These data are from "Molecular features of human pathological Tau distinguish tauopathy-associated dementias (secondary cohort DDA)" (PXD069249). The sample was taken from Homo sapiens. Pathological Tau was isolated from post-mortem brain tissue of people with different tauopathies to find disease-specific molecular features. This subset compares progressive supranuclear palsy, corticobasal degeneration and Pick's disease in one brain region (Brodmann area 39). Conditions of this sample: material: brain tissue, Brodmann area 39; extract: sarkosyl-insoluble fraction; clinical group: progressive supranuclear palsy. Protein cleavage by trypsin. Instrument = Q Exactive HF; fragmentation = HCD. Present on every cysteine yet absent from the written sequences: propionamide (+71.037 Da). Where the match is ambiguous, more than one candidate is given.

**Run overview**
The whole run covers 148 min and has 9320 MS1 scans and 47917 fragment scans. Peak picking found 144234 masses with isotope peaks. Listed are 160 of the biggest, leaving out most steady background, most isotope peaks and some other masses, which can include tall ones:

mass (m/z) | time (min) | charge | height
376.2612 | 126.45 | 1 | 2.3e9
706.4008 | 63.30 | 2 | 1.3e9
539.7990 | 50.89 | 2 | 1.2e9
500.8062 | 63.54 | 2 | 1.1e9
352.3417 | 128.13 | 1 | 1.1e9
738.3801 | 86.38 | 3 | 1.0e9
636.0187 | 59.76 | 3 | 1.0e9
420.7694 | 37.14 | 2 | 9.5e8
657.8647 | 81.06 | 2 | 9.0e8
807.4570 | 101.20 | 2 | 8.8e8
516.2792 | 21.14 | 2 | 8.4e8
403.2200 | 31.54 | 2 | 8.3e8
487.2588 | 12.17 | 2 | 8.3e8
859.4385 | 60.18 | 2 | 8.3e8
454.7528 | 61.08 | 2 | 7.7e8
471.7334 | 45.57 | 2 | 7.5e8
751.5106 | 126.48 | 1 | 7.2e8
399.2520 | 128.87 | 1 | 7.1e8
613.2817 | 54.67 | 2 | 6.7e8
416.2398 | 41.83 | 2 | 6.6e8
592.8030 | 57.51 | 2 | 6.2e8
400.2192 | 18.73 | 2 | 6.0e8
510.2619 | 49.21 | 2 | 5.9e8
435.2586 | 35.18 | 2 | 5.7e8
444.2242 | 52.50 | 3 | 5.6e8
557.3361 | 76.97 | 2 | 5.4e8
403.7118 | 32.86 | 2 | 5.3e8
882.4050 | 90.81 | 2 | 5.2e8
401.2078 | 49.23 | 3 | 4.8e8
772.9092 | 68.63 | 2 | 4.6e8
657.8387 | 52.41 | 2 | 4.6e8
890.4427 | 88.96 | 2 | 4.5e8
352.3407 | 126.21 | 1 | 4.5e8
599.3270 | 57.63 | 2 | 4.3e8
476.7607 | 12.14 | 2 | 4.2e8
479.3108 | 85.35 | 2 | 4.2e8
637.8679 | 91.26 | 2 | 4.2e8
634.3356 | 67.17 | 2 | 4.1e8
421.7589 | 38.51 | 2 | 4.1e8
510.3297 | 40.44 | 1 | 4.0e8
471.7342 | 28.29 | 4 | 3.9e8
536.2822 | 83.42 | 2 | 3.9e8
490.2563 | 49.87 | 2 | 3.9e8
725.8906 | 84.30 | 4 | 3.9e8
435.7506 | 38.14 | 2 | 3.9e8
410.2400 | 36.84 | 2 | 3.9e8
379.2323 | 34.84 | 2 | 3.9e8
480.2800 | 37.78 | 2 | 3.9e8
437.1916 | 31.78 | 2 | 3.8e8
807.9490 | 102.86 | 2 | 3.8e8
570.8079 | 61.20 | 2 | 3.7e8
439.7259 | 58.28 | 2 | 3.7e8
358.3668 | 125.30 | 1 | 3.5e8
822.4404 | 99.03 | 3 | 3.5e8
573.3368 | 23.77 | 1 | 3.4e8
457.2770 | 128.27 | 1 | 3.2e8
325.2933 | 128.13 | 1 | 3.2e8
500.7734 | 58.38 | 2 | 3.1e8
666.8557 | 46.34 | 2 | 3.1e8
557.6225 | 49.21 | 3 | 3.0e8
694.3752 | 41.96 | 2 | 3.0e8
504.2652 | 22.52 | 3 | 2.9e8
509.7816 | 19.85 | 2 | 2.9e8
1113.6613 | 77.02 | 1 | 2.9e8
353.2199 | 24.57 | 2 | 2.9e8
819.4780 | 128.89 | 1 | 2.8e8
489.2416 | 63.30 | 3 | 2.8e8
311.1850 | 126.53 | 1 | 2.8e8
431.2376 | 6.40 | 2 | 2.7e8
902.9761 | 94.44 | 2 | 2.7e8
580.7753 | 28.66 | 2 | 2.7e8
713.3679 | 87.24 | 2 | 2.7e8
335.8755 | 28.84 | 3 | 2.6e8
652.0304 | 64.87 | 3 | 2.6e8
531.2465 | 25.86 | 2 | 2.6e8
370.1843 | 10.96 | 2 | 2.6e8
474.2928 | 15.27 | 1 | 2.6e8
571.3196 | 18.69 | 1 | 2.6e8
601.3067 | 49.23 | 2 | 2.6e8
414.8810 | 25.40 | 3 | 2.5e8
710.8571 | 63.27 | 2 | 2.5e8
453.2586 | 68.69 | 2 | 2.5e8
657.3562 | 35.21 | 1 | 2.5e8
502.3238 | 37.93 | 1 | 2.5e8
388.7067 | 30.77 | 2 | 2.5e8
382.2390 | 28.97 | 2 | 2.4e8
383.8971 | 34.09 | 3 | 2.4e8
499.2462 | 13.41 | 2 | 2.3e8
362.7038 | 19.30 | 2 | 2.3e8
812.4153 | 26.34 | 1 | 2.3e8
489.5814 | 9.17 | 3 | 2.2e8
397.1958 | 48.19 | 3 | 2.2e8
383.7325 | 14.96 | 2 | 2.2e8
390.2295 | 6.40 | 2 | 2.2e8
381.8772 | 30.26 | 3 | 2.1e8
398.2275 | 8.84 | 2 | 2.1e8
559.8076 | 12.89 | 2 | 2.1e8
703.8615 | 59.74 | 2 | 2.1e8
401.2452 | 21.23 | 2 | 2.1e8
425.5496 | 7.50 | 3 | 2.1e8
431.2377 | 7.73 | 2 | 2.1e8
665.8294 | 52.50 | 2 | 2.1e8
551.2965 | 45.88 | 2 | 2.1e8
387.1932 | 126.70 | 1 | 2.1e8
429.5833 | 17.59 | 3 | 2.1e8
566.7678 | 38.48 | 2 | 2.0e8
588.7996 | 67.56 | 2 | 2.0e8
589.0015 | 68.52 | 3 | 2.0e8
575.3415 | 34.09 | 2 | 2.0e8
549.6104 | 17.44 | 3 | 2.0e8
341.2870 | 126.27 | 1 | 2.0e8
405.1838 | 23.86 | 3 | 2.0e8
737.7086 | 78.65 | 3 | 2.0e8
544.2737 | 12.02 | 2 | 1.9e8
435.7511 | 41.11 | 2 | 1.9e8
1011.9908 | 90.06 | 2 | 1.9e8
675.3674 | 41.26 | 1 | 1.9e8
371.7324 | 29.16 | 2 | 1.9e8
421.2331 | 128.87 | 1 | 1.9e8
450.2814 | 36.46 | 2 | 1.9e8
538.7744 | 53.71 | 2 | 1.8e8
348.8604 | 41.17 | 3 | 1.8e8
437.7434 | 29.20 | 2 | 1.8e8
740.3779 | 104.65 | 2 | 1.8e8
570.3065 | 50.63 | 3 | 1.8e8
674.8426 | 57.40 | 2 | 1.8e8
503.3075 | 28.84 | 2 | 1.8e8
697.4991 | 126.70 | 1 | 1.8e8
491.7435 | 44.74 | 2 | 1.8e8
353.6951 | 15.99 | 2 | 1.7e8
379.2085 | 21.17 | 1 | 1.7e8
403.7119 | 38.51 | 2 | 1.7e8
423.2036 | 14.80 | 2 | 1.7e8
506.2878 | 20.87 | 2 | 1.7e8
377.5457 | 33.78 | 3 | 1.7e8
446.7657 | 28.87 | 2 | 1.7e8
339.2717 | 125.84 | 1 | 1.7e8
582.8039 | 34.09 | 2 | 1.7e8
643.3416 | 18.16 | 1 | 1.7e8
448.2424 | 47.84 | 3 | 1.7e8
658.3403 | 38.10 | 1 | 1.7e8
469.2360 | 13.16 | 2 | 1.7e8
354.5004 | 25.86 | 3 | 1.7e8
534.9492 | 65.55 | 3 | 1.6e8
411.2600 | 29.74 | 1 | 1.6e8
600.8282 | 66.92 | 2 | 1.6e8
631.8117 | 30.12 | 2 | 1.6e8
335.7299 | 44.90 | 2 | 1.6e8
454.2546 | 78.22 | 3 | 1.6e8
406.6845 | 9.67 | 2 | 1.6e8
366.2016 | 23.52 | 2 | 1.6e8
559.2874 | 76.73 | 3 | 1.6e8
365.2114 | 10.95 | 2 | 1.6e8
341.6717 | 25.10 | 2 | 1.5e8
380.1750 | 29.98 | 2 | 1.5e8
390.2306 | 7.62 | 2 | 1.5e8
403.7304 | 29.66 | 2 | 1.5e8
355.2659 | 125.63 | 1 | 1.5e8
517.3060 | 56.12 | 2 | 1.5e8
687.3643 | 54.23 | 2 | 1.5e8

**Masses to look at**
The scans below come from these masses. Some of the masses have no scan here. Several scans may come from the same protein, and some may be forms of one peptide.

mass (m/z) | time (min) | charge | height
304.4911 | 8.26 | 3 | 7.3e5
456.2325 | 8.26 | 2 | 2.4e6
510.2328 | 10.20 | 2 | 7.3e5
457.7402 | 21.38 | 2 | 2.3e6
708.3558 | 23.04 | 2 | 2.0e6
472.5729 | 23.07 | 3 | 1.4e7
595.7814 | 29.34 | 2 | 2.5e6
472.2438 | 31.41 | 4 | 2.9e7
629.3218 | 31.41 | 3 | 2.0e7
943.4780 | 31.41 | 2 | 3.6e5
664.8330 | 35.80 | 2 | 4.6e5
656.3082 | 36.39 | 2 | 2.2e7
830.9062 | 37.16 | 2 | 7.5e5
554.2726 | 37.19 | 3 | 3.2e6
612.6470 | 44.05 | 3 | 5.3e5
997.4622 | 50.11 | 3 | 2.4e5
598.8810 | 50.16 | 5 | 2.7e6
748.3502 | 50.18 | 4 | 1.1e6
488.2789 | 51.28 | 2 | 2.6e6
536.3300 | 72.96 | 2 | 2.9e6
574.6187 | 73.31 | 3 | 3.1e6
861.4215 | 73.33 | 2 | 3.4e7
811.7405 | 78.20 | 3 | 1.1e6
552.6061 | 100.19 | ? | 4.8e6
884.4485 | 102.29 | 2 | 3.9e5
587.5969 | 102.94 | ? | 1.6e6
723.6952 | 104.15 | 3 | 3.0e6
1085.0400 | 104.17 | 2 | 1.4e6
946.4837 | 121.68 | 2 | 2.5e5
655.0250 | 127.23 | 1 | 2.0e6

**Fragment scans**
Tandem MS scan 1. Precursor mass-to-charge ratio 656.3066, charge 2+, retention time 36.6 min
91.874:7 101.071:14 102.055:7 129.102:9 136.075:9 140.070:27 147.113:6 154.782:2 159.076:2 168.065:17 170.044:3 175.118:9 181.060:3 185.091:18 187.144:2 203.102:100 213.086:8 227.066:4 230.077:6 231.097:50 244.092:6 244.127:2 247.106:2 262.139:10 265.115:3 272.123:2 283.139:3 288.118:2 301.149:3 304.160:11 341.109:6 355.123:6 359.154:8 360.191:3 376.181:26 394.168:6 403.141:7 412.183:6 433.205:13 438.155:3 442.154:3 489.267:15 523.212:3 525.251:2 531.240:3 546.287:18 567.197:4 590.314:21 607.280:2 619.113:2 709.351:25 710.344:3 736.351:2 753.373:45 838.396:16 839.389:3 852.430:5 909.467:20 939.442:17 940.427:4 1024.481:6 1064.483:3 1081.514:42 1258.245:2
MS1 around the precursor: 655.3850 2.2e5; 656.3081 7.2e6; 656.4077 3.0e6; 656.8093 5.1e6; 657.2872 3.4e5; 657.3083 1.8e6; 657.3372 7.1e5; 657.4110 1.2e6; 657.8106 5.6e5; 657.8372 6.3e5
Ion assignments: {"y1 +K": 147.113, "y2 +D": 262.139, "y3 +N": 376.181, "y4 +L": 489.267, "y5 +T": 590.314, "y6 +Y": 753.373, "y7 +V": 852.430, "y8 +G": 909.467, "y9 +D": 1024.481, "y10 +G": 1081.514, "b2 +TE": 231.097, "b3 +G": 288.118, "b4 +D": 403.141, "y1-H2O": 129.102, "y2-H2O": 244.127, "y3-NH3": 359.154, "y6-NH3": 736.351, "y10-NH3": 1064.483, "b2-H2O": 213.086, "b5-H2O": 442.154, "a2": 203.102, "int ND": 230.077, "int YT-H2O": 247.106, "int YT": 265.115, "int DGV": 272.123, "imm. E": 102.055, "imm. Y": 136.075}
Candidate sequences:
* TEGDGVYTLNDK (prob. 99%)
Protein: Haptoglobin (HP, P00738) (or a close relative)
Probably mixed in: EDQTEYLEER, charge 2, m/z 656.28; its peaks: y1 175.118, y2 304.160, y3 433.205, y4 546.287, y5 709.351, y6 838.396, y7 939.442

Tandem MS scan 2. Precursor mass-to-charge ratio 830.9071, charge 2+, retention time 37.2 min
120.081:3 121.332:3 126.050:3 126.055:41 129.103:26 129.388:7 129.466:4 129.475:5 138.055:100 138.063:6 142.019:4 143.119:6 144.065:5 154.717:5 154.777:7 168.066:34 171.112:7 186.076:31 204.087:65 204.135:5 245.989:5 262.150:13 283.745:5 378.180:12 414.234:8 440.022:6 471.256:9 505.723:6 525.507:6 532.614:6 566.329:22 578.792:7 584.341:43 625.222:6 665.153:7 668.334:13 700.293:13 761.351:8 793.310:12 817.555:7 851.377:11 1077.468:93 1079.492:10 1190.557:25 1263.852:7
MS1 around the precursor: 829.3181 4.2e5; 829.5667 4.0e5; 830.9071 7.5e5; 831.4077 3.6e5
Ion assignments: {"y2 +GK": 204.135, "y3 +C": 378.180, "y7": 851.377, "y9 +PE": 1077.468, "y10 +L": 1190.557, "b2 +AV": 171.112, "b5 +GDK": 471.256, "b6 +L": 584.341, "y1-H2O": 129.103, "b6-H2O": 566.329, "a2": 143.119, "int GDKL": 414.234, "int PECEAV": 700.293}
Candidate sequences:
* AVGDKLPECEAVCGK (prob. 90%)
Protein: Haptoglobin (HP, P00738) (or a close relative)

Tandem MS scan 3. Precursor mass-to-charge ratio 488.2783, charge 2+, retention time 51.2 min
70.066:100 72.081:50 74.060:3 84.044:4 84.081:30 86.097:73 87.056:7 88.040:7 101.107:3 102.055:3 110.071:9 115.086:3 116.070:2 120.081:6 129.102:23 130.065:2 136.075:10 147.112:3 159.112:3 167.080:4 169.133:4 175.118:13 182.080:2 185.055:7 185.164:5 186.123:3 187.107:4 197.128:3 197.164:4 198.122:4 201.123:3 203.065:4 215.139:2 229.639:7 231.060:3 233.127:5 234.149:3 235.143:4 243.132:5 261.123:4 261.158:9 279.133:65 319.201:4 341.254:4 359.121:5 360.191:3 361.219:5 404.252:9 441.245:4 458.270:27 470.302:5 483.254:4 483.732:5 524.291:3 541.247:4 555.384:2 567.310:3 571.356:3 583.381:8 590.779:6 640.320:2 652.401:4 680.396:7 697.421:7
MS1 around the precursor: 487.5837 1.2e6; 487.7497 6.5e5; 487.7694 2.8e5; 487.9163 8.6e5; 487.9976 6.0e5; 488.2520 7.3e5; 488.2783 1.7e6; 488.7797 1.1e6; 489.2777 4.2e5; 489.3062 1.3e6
Ion assignments: {"y1 +Y": 182.080, "y2 +P": 279.133, "b3 +KVI": 341.254, "b4 +E": 470.302, "b5 +I": 583.381, "b6 +N": 697.421, "y2-H2O": 261.123, "b6-NH3": 680.396, "a1": 101.107, "a5": 555.384, "int IE-CO": 215.139, "int IE": 243.132, "imm. P": 70.066, "imm. V": 72.081, "imm. E-H2O": 84.044, "imm. K-NH3": 84.081, "imm. L/I": 86.097, "imm. N": 87.056, "imm. E": 102.055, "imm. Y": 136.075}
Candidate sequences:
* KVIEINPY (prob. 95%)
Protein: Proteasome subunit beta type-5 (PSMB5, P28074) (or a close relative)

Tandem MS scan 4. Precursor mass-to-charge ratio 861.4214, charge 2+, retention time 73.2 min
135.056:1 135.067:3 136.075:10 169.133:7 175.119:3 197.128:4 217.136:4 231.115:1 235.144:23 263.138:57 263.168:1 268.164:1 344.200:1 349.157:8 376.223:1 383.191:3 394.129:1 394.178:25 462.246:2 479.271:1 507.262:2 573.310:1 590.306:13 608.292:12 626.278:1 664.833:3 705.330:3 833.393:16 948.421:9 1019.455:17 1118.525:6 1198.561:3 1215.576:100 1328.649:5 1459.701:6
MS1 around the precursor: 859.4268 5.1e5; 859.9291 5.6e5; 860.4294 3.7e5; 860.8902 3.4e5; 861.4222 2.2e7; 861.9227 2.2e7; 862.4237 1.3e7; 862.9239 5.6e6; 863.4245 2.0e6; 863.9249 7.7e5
Ion assignments: {"y1 +R": 175.119, "y3 +CI": 462.246, "y4 +Q": 590.306, "y5 +D": 705.330, "y6 +Q": 833.393, "y7 +D": 948.421, "y8 +A": 1019.455, "y9 +V": 1118.525, "y10 +P": 1215.576, "y10(2+)": 608.292, "y11 +L": 1328.649, "y11(2+)": 664.833, "y12 +M": 1459.701, "b2 +YV": 263.138, "b3 +M": 394.178, "b4 +L": 507.262, "a2": 235.144, "a4": 479.271, "int PV-CO": 169.133, "int PV": 197.128, "int VM": 231.115, "int PVA": 268.164, "int VML": 344.200, "int PVAD": 383.191, "int PVADQD": 626.278, "imm. Y": 136.075}
Candidate sequences:
* YVMLPVADQDQCIR (prob. 99%)
Protein: Haptoglobin (HP, P00738)

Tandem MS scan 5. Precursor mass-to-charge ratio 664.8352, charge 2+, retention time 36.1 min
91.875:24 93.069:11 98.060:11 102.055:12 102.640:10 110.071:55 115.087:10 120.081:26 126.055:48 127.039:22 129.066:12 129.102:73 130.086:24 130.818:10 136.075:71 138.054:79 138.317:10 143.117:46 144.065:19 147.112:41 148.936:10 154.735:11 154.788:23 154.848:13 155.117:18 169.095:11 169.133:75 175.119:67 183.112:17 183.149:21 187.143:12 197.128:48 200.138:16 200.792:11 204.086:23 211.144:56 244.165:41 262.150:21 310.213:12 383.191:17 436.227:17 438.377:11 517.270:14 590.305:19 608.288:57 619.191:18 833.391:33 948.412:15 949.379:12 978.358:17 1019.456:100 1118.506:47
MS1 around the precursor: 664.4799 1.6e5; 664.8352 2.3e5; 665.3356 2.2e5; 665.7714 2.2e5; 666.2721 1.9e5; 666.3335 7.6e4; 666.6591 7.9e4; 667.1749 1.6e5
Relative to scan 4, the neutral mass is about 393.17 Da lighter. The peaks in common include scan 4's y1, y4, y6, y7, y8, y9 and y10(2+).
Ion assignments: {"y1 +R": 175.119, "y4 +QCI": 590.305, "y6 +QD": 833.391, "y7 +D": 948.412, "y8 +A": 1019.456, "y9 +V": 1118.506, "y10(2+) +P": 608.288, "b2 +LP": 211.144, "b3 +V": 310.213, "a2": 183.149, "int PVAD": 383.191}
Candidate sequences:
* LPVADQDQCIR (prob. 99%)
Protein: Haptoglobin (HP, P00738)

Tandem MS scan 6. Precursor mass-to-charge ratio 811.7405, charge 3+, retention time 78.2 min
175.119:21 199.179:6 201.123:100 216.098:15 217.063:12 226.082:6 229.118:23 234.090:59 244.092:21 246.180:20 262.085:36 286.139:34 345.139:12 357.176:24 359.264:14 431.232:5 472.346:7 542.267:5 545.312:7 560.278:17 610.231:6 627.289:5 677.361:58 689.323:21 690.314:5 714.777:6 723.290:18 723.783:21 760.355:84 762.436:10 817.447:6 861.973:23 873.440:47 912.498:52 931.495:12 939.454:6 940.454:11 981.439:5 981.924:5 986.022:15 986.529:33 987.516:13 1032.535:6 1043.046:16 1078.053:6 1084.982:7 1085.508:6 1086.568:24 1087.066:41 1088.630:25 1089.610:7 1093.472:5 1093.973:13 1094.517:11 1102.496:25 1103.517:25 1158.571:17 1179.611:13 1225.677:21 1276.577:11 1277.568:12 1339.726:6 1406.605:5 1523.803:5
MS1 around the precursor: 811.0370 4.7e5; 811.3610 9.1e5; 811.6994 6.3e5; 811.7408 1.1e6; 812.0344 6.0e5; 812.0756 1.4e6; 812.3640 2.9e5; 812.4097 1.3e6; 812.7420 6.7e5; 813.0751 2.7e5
Ion assignments: {"y2 +VK": 246.180, "y3 +L": 359.264, "y4 +L": 472.346, "y10": 1088.630, "y11 +H": 1225.677, "y12 +N": 1339.726, "y14(2+) +AL": 762.436, "y16(2+) +AQ": 861.973, "y17(2+) +T": 912.498, "y18(2+) +F": 986.022, "y19(2+) +N": 1043.046, "y20(2+) +S": 1086.568, "b2 +SC": 262.085, "b5 +SNF": 610.231, "b18(2+)": 981.439, "b20(2+) +LL": 1094.517, "y15-H2O(2+)": 817.447, "y20-NH3(2+)": 1078.053, "b20-H2O(2+)": 1085.508, "a2": 234.090, "y18(2+) isotope": 986.529, "y20(2+) isotope": 1087.066}
Candidate sequences:
* SCSNFTAQALNHGTETEVLLVK (prob. 99%)
Protein: Tripartite motif-containing protein 2 (TRIM2, Q9C040)

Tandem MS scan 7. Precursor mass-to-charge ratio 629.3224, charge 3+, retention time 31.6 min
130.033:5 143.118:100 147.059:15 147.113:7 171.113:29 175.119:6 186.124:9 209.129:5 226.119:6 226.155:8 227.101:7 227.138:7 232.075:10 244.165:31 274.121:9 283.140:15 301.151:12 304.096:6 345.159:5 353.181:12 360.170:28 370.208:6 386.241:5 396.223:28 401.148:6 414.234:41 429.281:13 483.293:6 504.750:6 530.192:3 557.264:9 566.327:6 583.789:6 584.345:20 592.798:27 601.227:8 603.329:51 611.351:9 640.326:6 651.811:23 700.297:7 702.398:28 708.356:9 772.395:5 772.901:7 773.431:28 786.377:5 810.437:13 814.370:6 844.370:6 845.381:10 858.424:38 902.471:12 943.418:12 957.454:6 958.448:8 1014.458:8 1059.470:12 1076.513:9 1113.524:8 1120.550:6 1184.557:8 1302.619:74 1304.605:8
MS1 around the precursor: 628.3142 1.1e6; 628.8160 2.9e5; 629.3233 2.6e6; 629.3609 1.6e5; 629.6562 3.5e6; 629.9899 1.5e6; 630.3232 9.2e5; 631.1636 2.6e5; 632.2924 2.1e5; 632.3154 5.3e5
Compared with scan 2, this peptide measures about 225.15 Da heavier. Recurring here: scan 2's b2 and b6. Shifted by that mass: that scan's y2 to 429.281 (y4 here), y3 to 603.329 (y5 here), y7 to 1076.513 (y9 here), y9 to 1302.619 (y11 here).
Ion assignments: {"y1 +K": 147.113, "y2 +P": 244.165, "y4 +GK": 429.281, "y5 +C": 603.329, "y6 +V": 702.398, "y7 +A": 773.431, "y8 +E": 902.471, "y9 +C": 1076.513, "y11 +PE": 1302.619, "y11(2+)": 651.811, "y12(2+) +L": 708.356, "y13(2+) +K": 772.395, "y15(2+) +GD": 858.424, "b2 +AV": 171.113, "b6": 584.345, "b8 +PE": 810.437, "b10 +CE": 1113.524, "b10(2+)": 557.264, "b11 +A": 1184.557, "y2-H2O": 226.155, "y2-NH3": 227.138, "b6-H2O": 566.327, "b11-H2O(2+)": 583.789, "a2": 143.118, "int GK": 186.124, "int PE": 227.101, "int CG": 232.075, "int VC": 274.121, "int GDK": 301.151, "int EC": 304.096, "int AVC": 345.159, "int CGK": 360.170, "int PEC": 401.148, "int GDKL": 414.234, "int PECE": 530.192, "int PECEA": 601.227, "int PECEAV": 700.297, "y13(2+) isotope": 772.901}
Candidate sequences:
* AVGDKLPECEAVCGKPK (prob. 99%)
Protein: Haptoglobin (HP, P00738) (or a close relative)

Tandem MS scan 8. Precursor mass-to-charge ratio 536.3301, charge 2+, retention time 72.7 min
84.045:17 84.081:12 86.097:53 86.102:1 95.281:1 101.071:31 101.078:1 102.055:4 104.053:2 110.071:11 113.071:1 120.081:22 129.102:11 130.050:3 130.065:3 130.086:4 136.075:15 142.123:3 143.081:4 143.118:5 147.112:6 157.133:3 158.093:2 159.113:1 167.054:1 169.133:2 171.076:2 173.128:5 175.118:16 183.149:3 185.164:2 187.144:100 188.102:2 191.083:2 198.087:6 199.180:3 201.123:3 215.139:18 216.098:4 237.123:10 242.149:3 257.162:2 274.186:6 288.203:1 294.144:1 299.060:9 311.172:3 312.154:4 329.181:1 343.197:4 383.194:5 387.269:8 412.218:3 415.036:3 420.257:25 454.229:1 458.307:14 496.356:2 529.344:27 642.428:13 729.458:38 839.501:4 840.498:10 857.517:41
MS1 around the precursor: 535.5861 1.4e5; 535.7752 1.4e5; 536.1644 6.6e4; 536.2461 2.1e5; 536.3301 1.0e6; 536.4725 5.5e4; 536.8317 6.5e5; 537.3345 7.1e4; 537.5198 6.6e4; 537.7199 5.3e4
Ion assignments: {"y1 +R": 175.118, "y2 +V": 274.186, "y3 +I": 387.269, "y4 +A": 458.307, "y5 +A": 529.344, "y6 +L": 642.428, "y7 +S": 729.458, "y8 +Q": 857.517, "b2 +TI": 215.139, "b3 +Q": 343.197, "y1-NH3": 158.093, "y2-NH3": 257.162, "y8-H2O": 839.501, "y8-NH3": 840.498, "y8-H2O(2+)": 420.257, "b4-H2O": 412.218, "a2": 187.144, "int AA": 143.081, "int SL-CO": 173.128, "int QS-CO": 188.102, "int QS-H2O": 198.087, "int SL": 201.123, "int QS": 216.098, "int IQ": 242.149, "int IQS-H2O": 311.172, "int IQS": 329.181, "imm. Q-NH3": 84.045, "imm. L/I": 86.097, "imm. Q": 101.071}
Candidate sequences:
* TIQSLAAIVR (prob. 99%)
Protein: Guanine nucleotide-binding protein G(o) subunit alpha (GNAO1, P09471)

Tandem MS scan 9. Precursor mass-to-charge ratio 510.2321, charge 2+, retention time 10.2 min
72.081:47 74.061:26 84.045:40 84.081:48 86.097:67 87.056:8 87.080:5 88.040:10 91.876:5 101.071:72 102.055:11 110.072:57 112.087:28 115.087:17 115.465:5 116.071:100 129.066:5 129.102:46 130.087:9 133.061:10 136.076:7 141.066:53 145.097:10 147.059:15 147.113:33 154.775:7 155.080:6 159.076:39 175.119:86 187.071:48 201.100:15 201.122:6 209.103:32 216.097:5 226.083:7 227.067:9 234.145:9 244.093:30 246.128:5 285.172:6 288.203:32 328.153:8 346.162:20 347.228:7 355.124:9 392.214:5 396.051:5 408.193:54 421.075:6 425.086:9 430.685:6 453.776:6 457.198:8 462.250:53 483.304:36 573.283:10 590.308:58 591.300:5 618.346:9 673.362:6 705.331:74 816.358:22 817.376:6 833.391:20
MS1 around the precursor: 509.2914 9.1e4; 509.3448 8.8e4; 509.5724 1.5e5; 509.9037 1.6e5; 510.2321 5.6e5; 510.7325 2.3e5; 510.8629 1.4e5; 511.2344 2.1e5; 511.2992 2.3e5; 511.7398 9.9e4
Against scan 5, this peptide measures about 309.21 Da lighter. The peaks in common include scan 5's y1, y4 and y6.
Ion assignments: {"y1 +R": 175.119, "y2 +I": 288.203, "y3 +C": 462.250, "y4 +Q": 590.308, "y5 +D": 705.331, "y6 +Q": 833.391, "b2 +AD": 187.071, "y4-NH3": 573.283, "y6-NH3": 816.358, "y6-H2O(2+)": 408.193, "a2": 159.076, "imm. Q-NH3": 84.045, "imm. L/I": 86.097, "imm. D": 88.040, "imm. Q": 101.071, "imm. R-NH3": 112.087}
Candidate sequences:
* ADQDQCIR (prob. 99%)
Protein: Haptoglobin (HP, P00738)

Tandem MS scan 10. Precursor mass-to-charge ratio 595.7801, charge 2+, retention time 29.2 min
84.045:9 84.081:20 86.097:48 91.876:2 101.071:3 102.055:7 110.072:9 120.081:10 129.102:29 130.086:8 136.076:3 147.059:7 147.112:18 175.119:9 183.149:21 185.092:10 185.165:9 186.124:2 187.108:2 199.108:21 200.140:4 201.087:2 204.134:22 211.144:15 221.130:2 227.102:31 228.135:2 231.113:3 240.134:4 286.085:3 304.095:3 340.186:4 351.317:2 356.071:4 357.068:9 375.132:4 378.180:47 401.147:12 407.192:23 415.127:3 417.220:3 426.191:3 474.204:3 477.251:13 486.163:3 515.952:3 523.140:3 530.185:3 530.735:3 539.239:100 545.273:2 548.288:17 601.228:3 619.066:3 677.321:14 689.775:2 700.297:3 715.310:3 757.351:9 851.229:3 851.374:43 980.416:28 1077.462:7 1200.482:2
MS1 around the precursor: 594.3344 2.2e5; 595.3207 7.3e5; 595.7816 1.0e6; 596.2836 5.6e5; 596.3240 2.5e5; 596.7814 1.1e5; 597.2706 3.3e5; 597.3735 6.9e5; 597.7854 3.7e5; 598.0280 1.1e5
Compared with scan 2, this peptide measures about 470.25 Da lighter. Recurring here: that scan's y2, y3, y7 and y9.
Ion assignments: {"y1 +K": 147.112, "y2 +G": 204.134, "y3 +C": 378.180, "y4 +V": 477.251, "y5 +A": 548.288, "y6 +E": 677.321, "y7 +C": 851.374, "y7(2+)": 426.191, "y8 +E": 980.416, "y9 +P": 1077.462, "y9(2+)": 539.239, "b2 +LP": 211.144, "b3 +E": 340.186, "y1-H2O": 129.102, "y1-NH3": 130.086, "y2-H2O": 186.124, "y2-NH3": 187.108, "a2": 183.149, "int PE-CO": 199.108, "int EA": 201.087, "int PE": 227.102, "int EC-H2O": 286.085, "int EC": 304.095, "int CEA": 375.132, "int PEC": 401.147, "int CEAV": 474.204, "int PECEA": 601.228, "int PECEAV": 700.297, "imm. E-H2O": 84.045, "imm. K-NH3": 84.081, "imm. L/I": 86.097, "imm. E": 102.055}
Candidate sequences:
* LPECEAVCGK (prob. 99%)
Protein: Haptoglobin (HP, P00738) (or a close relative)

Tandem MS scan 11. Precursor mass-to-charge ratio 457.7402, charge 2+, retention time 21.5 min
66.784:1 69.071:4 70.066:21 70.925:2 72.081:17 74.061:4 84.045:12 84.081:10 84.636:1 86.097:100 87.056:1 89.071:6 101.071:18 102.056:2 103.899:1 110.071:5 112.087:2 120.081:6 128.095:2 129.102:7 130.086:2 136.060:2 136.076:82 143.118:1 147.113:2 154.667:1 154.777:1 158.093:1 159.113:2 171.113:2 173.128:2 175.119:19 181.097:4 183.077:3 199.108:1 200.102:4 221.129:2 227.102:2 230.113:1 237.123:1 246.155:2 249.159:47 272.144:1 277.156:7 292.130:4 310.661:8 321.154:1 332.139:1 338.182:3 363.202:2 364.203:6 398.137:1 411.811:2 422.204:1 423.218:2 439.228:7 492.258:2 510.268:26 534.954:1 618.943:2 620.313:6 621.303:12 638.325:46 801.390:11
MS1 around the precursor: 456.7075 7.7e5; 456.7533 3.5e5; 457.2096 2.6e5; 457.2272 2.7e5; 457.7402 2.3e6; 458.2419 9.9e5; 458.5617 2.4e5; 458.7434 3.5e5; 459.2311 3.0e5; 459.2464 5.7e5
Ion assignments: {"y1 +R": 175.119, "y2 +Y": 338.182, "y3 +T": 439.228, "y4 +A": 510.268, "y5 +Q": 638.325, "y6 +Y": 801.390, "b2 +IY": 277.156, "y1-NH3": 158.093, "y2-NH3": 321.154, "y3-NH3": 422.204, "y4-H2O": 492.258, "y5-H2O": 620.313, "y5-NH3": 621.303, "y5-H2O(2+)": 310.661, "a2": 249.159, "int QA": 200.102, "int YQ": 292.130, "imm. T": 74.061, "imm. Q-NH3": 84.045, "imm. L/I": 86.097, "imm. Q": 101.071, "imm. R-NH3": 112.087, "imm. Y": 136.076}
Candidate sequences:
* IYQATYR (prob. 99%)
Protein: Proteasome subunit beta type-5 (PSMB5, P28074)

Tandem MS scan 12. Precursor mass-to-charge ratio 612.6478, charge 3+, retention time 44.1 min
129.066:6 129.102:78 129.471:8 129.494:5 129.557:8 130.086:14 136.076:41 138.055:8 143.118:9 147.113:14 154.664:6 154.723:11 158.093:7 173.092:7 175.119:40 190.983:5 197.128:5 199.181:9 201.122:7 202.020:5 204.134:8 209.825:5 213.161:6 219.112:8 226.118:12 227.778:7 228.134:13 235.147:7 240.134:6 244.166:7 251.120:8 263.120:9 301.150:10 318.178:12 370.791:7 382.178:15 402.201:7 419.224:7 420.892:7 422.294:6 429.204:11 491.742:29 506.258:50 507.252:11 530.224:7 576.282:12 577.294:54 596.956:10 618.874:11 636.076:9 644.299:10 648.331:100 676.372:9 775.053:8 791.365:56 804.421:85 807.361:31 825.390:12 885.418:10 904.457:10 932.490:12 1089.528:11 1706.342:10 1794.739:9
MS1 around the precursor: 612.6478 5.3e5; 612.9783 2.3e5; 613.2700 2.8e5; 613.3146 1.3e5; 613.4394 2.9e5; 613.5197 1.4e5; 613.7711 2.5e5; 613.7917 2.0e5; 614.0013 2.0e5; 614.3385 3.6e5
Ion assignments: {"y1 +K": 147.113, "y2 +G": 204.134, "y3 +N": 318.178, "y4 +T": 419.224, "y5 +S": 506.258, "y6 +A": 577.294, "y7 +A": 648.331, "y9 +GV": 804.421, "y10 +Q": 932.490, "b4": 429.204, "b5 +F": 576.282, "b7 +TN": 791.365, "b8 +L": 904.457, "b10 +QG": 1089.528, "y1-H2O": 129.102, "y1-NH3": 130.086, "y3-NH3": 301.150, "y4-NH3": 402.201, "b2-NH3": 226.118, "int NL": 228.134}
Candidate sequences:
* NKGEFTNLQGVAASTNGK (prob. 99%)
Protein: Tripartite motif-containing protein 2 (TRIM2, Q9C040)

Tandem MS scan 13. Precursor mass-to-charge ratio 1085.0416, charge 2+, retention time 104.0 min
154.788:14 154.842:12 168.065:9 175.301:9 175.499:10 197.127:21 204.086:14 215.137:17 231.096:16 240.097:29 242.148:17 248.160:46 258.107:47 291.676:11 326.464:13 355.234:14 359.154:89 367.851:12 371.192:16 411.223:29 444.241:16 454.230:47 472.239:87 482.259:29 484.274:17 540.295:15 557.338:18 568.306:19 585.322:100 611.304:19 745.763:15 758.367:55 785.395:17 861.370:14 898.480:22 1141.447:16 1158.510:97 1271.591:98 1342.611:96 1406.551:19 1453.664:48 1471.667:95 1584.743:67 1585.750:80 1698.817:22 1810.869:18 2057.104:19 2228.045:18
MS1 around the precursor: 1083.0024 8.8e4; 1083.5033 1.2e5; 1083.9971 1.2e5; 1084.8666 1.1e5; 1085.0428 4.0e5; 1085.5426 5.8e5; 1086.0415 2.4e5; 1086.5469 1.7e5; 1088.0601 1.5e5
Ion assignments: {"y2 +TK": 248.160, "y3 +Y": 411.223, "y4 +A": 482.259, "y5 +E": 611.304, "y6 +F": 758.367, "y10": 1158.510, "y11 +I": 1271.591, "y12 +A": 1342.611, "y13 +E": 1471.667, "y14 +I": 1584.743, "b2 +IT": 215.137, "b4 +EQ": 472.239, "b5 +L": 585.322, "b8 +IEA": 898.480, "y13-H2O": 1453.664, "b2-H2O": 197.127, "b4-H2O": 454.230, "b5-NH3": 568.306, "a4": 444.241, "int TE": 231.096, "int EQ-H2O": 240.097, "int QL": 242.148, "int EQ": 258.107, "int QLI": 355.234, "int TEQ": 359.154, "int EQL": 371.192, "int EQLI": 484.274, "y14 isotope": 1585.750}
Candidate sequences:
* ITEQLIEAINNGDFEAYTK (prob. 99%)
Protein: Calcium/calmodulin-dependent protein kinase type II subunit gamma (CAMK2G, Q13555)

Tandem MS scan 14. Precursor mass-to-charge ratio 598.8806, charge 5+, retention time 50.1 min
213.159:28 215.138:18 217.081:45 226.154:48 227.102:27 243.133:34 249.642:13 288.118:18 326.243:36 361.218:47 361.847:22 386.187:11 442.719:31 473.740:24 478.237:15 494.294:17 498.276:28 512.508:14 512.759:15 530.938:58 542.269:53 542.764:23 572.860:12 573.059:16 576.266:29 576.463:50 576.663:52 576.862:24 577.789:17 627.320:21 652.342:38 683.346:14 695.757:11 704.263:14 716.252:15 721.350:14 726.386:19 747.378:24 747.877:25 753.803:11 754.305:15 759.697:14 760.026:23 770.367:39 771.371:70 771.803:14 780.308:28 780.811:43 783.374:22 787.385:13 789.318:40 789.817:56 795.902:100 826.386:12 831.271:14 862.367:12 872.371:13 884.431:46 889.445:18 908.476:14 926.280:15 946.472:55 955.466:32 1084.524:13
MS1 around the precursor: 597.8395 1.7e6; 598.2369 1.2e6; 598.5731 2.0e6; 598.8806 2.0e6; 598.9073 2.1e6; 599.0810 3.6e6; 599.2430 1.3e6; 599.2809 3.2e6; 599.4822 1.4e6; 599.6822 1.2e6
Ion assignments: {"y3 +SVR": 361.218, "y4 +H": 498.276, "y4(2+)": 249.642, "y5 +E": 627.320, "y6 +V": 726.386, "y7 +Y": 889.445, "y8 +G": 946.472, "y8(2+)": 473.740, "y9(2+) +H": 542.269, "y9(3+)": 361.847, "y10(2+) +A": 577.789, "y13(2+) +PEI": 747.378, "y14(2+) +P": 795.902, "y14(3+)": 530.938, "y16(2+) +PK": 908.476, "y19(3+) +DGC": 721.350, "y20(3+) +D": 759.697, "y21(3+) +A": 783.374, "y22(3+) +E": 826.386, "y25(5+) +PEC": 576.266, "b15(2+)": 862.367, "y14-NH3(2+)": 787.385, "int PECEAD": 716.252, "y25(5+) isotope": 576.463, "y25(5+) 2nd isotope": 576.663, "y25(5+) 3rd isotope": 576.862, "y13(2+) isotope": 747.877, "y20(3+) isotope": 760.026}
Candidate sequences:
* LPECEADDGCPKPPEIAHGYVEHSVR (prob. 99%)
Protein: Haptoglobin (HP, P00738)

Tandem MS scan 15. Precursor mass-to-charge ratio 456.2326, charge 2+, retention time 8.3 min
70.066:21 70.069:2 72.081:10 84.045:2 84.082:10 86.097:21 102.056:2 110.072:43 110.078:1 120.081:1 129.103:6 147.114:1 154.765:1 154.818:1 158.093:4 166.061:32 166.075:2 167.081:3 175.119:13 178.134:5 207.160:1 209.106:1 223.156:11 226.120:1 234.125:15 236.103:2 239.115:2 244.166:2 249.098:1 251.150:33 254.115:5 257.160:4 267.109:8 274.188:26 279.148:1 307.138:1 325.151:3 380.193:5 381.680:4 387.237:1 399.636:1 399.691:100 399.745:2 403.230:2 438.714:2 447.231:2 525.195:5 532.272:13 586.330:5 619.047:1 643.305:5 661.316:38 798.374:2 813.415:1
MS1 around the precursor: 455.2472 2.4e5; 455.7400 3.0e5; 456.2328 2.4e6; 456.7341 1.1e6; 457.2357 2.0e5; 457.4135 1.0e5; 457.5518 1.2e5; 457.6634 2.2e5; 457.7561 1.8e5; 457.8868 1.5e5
Ion assignments: {"y1 +R": 175.119, "y2 +V": 274.188, "y3 +E": 403.230, "y4 +E": 532.272, "y5 +E": 661.316, "y6 +H": 798.374, "y6(2+)": 399.691, "b2 +IH": 251.150, "b3 +E": 380.193, "y1-NH3": 158.093, "y2-NH3": 257.160, "y5-H2O": 643.305, "a2": 223.156, "prec-H2O(2+)": 447.231, "int HE-CO": 239.115, "int HE-H2O": 249.098, "int HE": 267.109, "int HEEE": 525.195, "imm. V": 72.081, "imm. E-H2O": 84.045, "imm. L/I": 86.097, "imm. E": 102.056, "imm. H": 110.072}
Candidate sequences:
* IHEEEVR (prob. 99%)
Protein: Glial fibrillary acidic protein (GFAP, P14136)

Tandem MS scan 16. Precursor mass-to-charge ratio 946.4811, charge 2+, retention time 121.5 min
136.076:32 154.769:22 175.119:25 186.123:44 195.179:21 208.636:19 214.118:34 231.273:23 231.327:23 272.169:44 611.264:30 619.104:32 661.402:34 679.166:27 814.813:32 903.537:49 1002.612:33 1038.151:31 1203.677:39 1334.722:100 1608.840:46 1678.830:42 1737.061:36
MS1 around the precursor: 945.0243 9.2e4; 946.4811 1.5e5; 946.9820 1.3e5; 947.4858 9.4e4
Ion assignments: {"y1 +R": 175.119, "y2 +P": 272.169, "y5 +ILY": 661.402, "y7 +LE": 903.537, "y8 +V": 1002.612, "y10 +NS": 1203.677, "y11 +M": 1334.722, "y15": 1678.830, "b2 +NV": 214.118, "a2": 186.123, "imm. Y": 136.076}
Candidate sequences:
* NVASGEMNSVLEILYPR (prob. 99%)
Protein: Cartilage acidic protein 1 (CRTAC1, Q9NQ79)

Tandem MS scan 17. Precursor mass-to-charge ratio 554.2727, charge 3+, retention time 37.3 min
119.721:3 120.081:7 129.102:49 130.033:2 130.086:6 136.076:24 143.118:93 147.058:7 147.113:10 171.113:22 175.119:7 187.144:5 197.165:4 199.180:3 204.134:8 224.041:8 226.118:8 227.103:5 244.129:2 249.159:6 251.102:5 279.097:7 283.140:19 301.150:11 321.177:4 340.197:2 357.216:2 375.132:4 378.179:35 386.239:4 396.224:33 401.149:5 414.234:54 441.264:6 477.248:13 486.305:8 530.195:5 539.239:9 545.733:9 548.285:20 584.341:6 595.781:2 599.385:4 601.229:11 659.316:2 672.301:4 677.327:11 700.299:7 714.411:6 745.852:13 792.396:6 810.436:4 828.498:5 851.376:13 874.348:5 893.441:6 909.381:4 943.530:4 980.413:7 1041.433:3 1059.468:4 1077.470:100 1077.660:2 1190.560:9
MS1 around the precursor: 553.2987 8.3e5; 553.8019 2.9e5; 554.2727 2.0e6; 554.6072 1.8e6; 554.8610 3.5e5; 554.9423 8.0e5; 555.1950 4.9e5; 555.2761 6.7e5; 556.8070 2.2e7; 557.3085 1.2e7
The same neutral mass as scan 2, in a different charge state and at about the same time. Recurring here: that scan's b2, b6, y2, y3, y7, y9 and y10.
Ion assignments: {"y1 +K": 147.113, "y2 +G": 204.134, "y3 +C": 378.179, "y4 +V": 477.248, "y5 +A": 548.285, "y6 +E": 677.327, "y7 +C": 851.376, "y8 +E": 980.413, "y9 +P": 1077.470, "y9(2+)": 539.239, "y10 +L": 1190.560, "y10(2+)": 595.781, "y13(2+) +GDK": 745.852, "b2 +AV": 171.113, "b6": 584.341, "b8 +PE": 810.436, "y1-H2O": 129.102, "y1-NH3": 130.086, "y6-H2O": 659.316, "y9-H2O": 1059.468, "a2": 143.118, "int PE": 227.103, "int DK": 244.129, "int GDK": 301.150, "int DKL": 357.216, "int CEA": 375.132, "int PEC": 401.149, "int GDKL": 414.234, "int PECE": 530.195, "int PECEA": 601.229, "int PECEAV": 700.299}
Candidate sequences:
* AVGDKLPECEAVCGK (prob. 99%)
Protein: Haptoglobin (HP, P00738) (or a close relative)

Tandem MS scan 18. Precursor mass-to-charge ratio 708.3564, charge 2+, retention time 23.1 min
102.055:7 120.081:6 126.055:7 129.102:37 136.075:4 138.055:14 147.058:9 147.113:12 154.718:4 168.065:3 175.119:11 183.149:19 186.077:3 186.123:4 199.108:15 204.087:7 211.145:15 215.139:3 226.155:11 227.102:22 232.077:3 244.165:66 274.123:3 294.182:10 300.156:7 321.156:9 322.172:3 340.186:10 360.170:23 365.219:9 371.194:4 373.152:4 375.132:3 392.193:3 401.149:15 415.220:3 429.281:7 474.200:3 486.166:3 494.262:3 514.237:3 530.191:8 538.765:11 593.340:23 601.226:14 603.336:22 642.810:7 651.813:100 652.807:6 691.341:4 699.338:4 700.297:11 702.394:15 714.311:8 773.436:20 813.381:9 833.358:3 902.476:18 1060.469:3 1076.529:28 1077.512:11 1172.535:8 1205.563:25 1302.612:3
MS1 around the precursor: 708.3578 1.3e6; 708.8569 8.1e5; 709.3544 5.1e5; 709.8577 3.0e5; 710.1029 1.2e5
Against scan 10, the neutral mass is about 225.15 Da heavier. The peaks in common include scan 10's b2, b3 and y1. Moved by the same mass: that scan's y2 to 429.281 (y4 here), y3 to 603.336 (y5 here), y4 to 702.394 (y6 here), y5 to 773.436 (y7 here), y6 to 902.476 (y8 here).
Ion assignments: {"y1 +K": 147.113, "y2 +P": 244.165, "y4 +GK": 429.281, "y5 +C": 603.336, "y6 +V": 702.394, "y7 +A": 773.436, "y8 +E": 902.476, "y9 +C": 1076.529, "y9(2+)": 538.765, "y10 +E": 1205.563, "y11 +P": 1302.612, "y11(2+)": 651.813, "b2 +LP": 211.145, "b3 +E": 340.186, "b4 +C": 514.237, "b6 +EA": 714.311, "b7 +V": 813.381, "b10 +CGK": 1172.535, "y1-H2O": 129.102, "y2-H2O": 226.155, "y11-H2O(2+)": 642.810, "b3-H2O": 322.172, "a2": 183.149, "prec-H2O(2+)": 699.338, "int GK": 186.123, "int PE-CO": 199.108, "int PE": 227.102, "int CG": 232.077, "int VC": 274.123, "int EAV": 300.156, "int CGK": 360.170, "int CEA": 375.132, "int PEC": 401.149, "int CEAV": 474.200, "int PECE": 530.191, "int PECEA": 601.226, "int PECEAV": 700.297, "imm. E": 102.055}
Candidate sequences:
* LPECEAVCGKPK (prob. 99%)
Protein: Haptoglobin (HP, P00738) (or a close relative)

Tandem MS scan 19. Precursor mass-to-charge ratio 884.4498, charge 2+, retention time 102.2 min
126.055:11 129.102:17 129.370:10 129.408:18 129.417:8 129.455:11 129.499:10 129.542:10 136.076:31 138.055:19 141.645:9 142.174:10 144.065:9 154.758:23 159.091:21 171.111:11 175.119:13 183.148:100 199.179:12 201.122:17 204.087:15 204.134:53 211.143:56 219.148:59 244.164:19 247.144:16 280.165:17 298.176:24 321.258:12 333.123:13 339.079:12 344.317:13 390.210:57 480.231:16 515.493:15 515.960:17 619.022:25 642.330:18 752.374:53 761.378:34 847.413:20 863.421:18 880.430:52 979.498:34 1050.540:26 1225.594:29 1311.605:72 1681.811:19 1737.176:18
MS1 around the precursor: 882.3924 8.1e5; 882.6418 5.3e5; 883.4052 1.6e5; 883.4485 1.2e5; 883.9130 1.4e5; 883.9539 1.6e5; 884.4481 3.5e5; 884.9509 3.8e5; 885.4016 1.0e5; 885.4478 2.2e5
Ion assignments: {"y2 +GK": 204.134, "y3 +W": 390.210, "y6 +QYA": 752.374, "y7 +Q": 880.430, "y8 +V": 979.498, "y9 +A": 1050.540, "y11 +SC": 1311.605, "y13(2+) +PL": 761.378, "b2 +VF": 247.144, "y1-H2O": 129.102, "a2": 219.148, "int AV": 171.111, "int PL-CO": 183.148, "int LS": 201.122, "int PL": 211.143, "int PLS-H2O": 280.165, "int PLS": 298.176, "int SCA": 333.123, "int PLSCAV": 642.330, "imm. Y": 136.076, "imm. W": 159.091}
Candidate sequences:
* VFPLSCAVQQYAWGK (prob. 99%)
Protein: Mannose-6-phosphate isomerase (MPI, P34949)

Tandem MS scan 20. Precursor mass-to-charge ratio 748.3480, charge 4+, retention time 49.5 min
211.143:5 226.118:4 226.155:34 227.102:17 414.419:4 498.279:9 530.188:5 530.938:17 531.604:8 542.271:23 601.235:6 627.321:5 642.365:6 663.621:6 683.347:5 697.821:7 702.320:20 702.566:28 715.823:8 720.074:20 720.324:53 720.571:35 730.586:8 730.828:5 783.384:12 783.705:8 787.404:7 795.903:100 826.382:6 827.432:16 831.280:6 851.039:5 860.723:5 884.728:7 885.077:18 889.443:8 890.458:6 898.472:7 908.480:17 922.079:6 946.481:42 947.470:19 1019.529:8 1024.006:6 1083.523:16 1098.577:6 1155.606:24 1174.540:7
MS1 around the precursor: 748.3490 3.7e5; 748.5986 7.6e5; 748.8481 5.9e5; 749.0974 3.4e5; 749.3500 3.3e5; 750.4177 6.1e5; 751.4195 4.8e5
The same neutral mass as scan 14, in a different charge state. Shared peaks include scan 14's y7, y8, y9(2+), y14(2+), y14(3+), y16(2+), y21(3+) and y22(3+).
Ion assignments: {"y4": 498.279, "y5 +E": 627.321, "y7 +YV": 889.443, "y8 +G": 946.481, "y9 +H": 1083.523, "y9(2+)": 542.271, "y14(2+)": 795.903, "y14(3+)": 530.938, "y16(2+) +PK": 908.480, "y18(2+) +GC": 1024.006, "y21(2+) +ADD": 1174.540, "y21(3+)": 783.384, "y22(3+) +E": 826.382, "y25(4+) +PEC": 720.074, "b2 +LP": 211.143, "y14-NH3(2+)": 787.404, "int PECE": 530.188, "y25(4+) isotope": 720.324, "y25(4+) 2nd isotope": 720.571}
Candidate sequences:
* LPECEADDGCPKPPEIAHGYVEHSVR (prob. 90%)
Protein: Haptoglobin (HP, P00738)

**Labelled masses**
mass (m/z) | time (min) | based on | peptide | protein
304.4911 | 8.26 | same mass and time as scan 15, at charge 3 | IHEEEVR | GFAP
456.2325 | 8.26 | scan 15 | IHEEEVR | GFAP
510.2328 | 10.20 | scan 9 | ADQDQCIR | HP
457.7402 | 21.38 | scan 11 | IYQATYR | PSMB5
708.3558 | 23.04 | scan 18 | LPECEAVCGKPK | HP (or a close relative)
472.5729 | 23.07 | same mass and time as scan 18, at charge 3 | LPECEAVCGKPK | HP (or a close relative)
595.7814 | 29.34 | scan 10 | LPECEAVCGK | HP (or a close relative)
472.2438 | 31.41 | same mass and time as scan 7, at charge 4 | AVGDKLPECEAVCGKPK | HP (or a close relative)
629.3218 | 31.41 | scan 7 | AVGDKLPECEAVCGKPK | HP (or a close relative)
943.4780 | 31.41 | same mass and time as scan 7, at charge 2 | AVGDKLPECEAVCGKPK | HP (or a close relative)
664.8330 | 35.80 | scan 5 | LPVADQDQCIR | HP
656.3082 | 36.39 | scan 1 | TEGDGVYTLNDK | HP (or a close relative)
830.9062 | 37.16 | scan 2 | AVGDKLPECEAVCGK | HP (or a close relative)
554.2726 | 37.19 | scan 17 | AVGDKLPECEAVCGK | HP (or a close relative)
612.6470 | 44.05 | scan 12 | NKGEFTNLQGVAASTNGK | TRIM2
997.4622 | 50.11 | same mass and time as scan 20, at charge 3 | LPECEADDGCPKPPEIAHGYVEHSVR | HP
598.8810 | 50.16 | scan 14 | LPECEADDGCPKPPEIAHGYVEHSVR | HP
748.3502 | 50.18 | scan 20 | LPECEADDGCPKPPEIAHGYVEHSVR | HP
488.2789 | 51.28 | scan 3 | KVIEINPY | PSMB5 (or a close relative)
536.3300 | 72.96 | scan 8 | TIQSLAAIVR | GNAO1
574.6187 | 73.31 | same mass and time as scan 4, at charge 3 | YVMLPVADQDQCIR | HP
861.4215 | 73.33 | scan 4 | YVMLPVADQDQCIR | HP
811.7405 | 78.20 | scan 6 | SCSNFTAQALNHGTETEVLLVK | TRIM2
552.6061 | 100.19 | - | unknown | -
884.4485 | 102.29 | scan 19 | VFPLSCAVQQYAWGK | MPI
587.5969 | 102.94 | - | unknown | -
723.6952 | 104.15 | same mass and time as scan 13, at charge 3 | ITEQLIEAINNGDFEAYTK | CAMK2G
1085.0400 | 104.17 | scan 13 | ITEQLIEAINNGDFEAYTK | CAMK2G
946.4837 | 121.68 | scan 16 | NVASGEMNSVLEILYPR | CRTAC1
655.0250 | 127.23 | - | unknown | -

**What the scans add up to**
- Scans 1, 2, 4, 5, 7, 9, 10, 14, 17, 18 and 20: 9 peptides of Haptoglobin (HP, P00738). These scans cover residues 60-71, 83-108, 137-153 and 298-311 of its 406 residues. 5 of the peptides could also come from a close relative.
- Scans 3 and 11: 2 peptides of Proteasome subunit beta type-5 (PSMB5, P28074). These scans cover residues 92-99 and 219-225 of its 263 residues. 1 of the peptides could also come from a close relative.
- Scans 6 and 12: 2 peptides of Tripartite motif-containing protein 2 (TRIM2, Q9C040). These scans cover residues 253-274 and 482-499 of its 744 residues.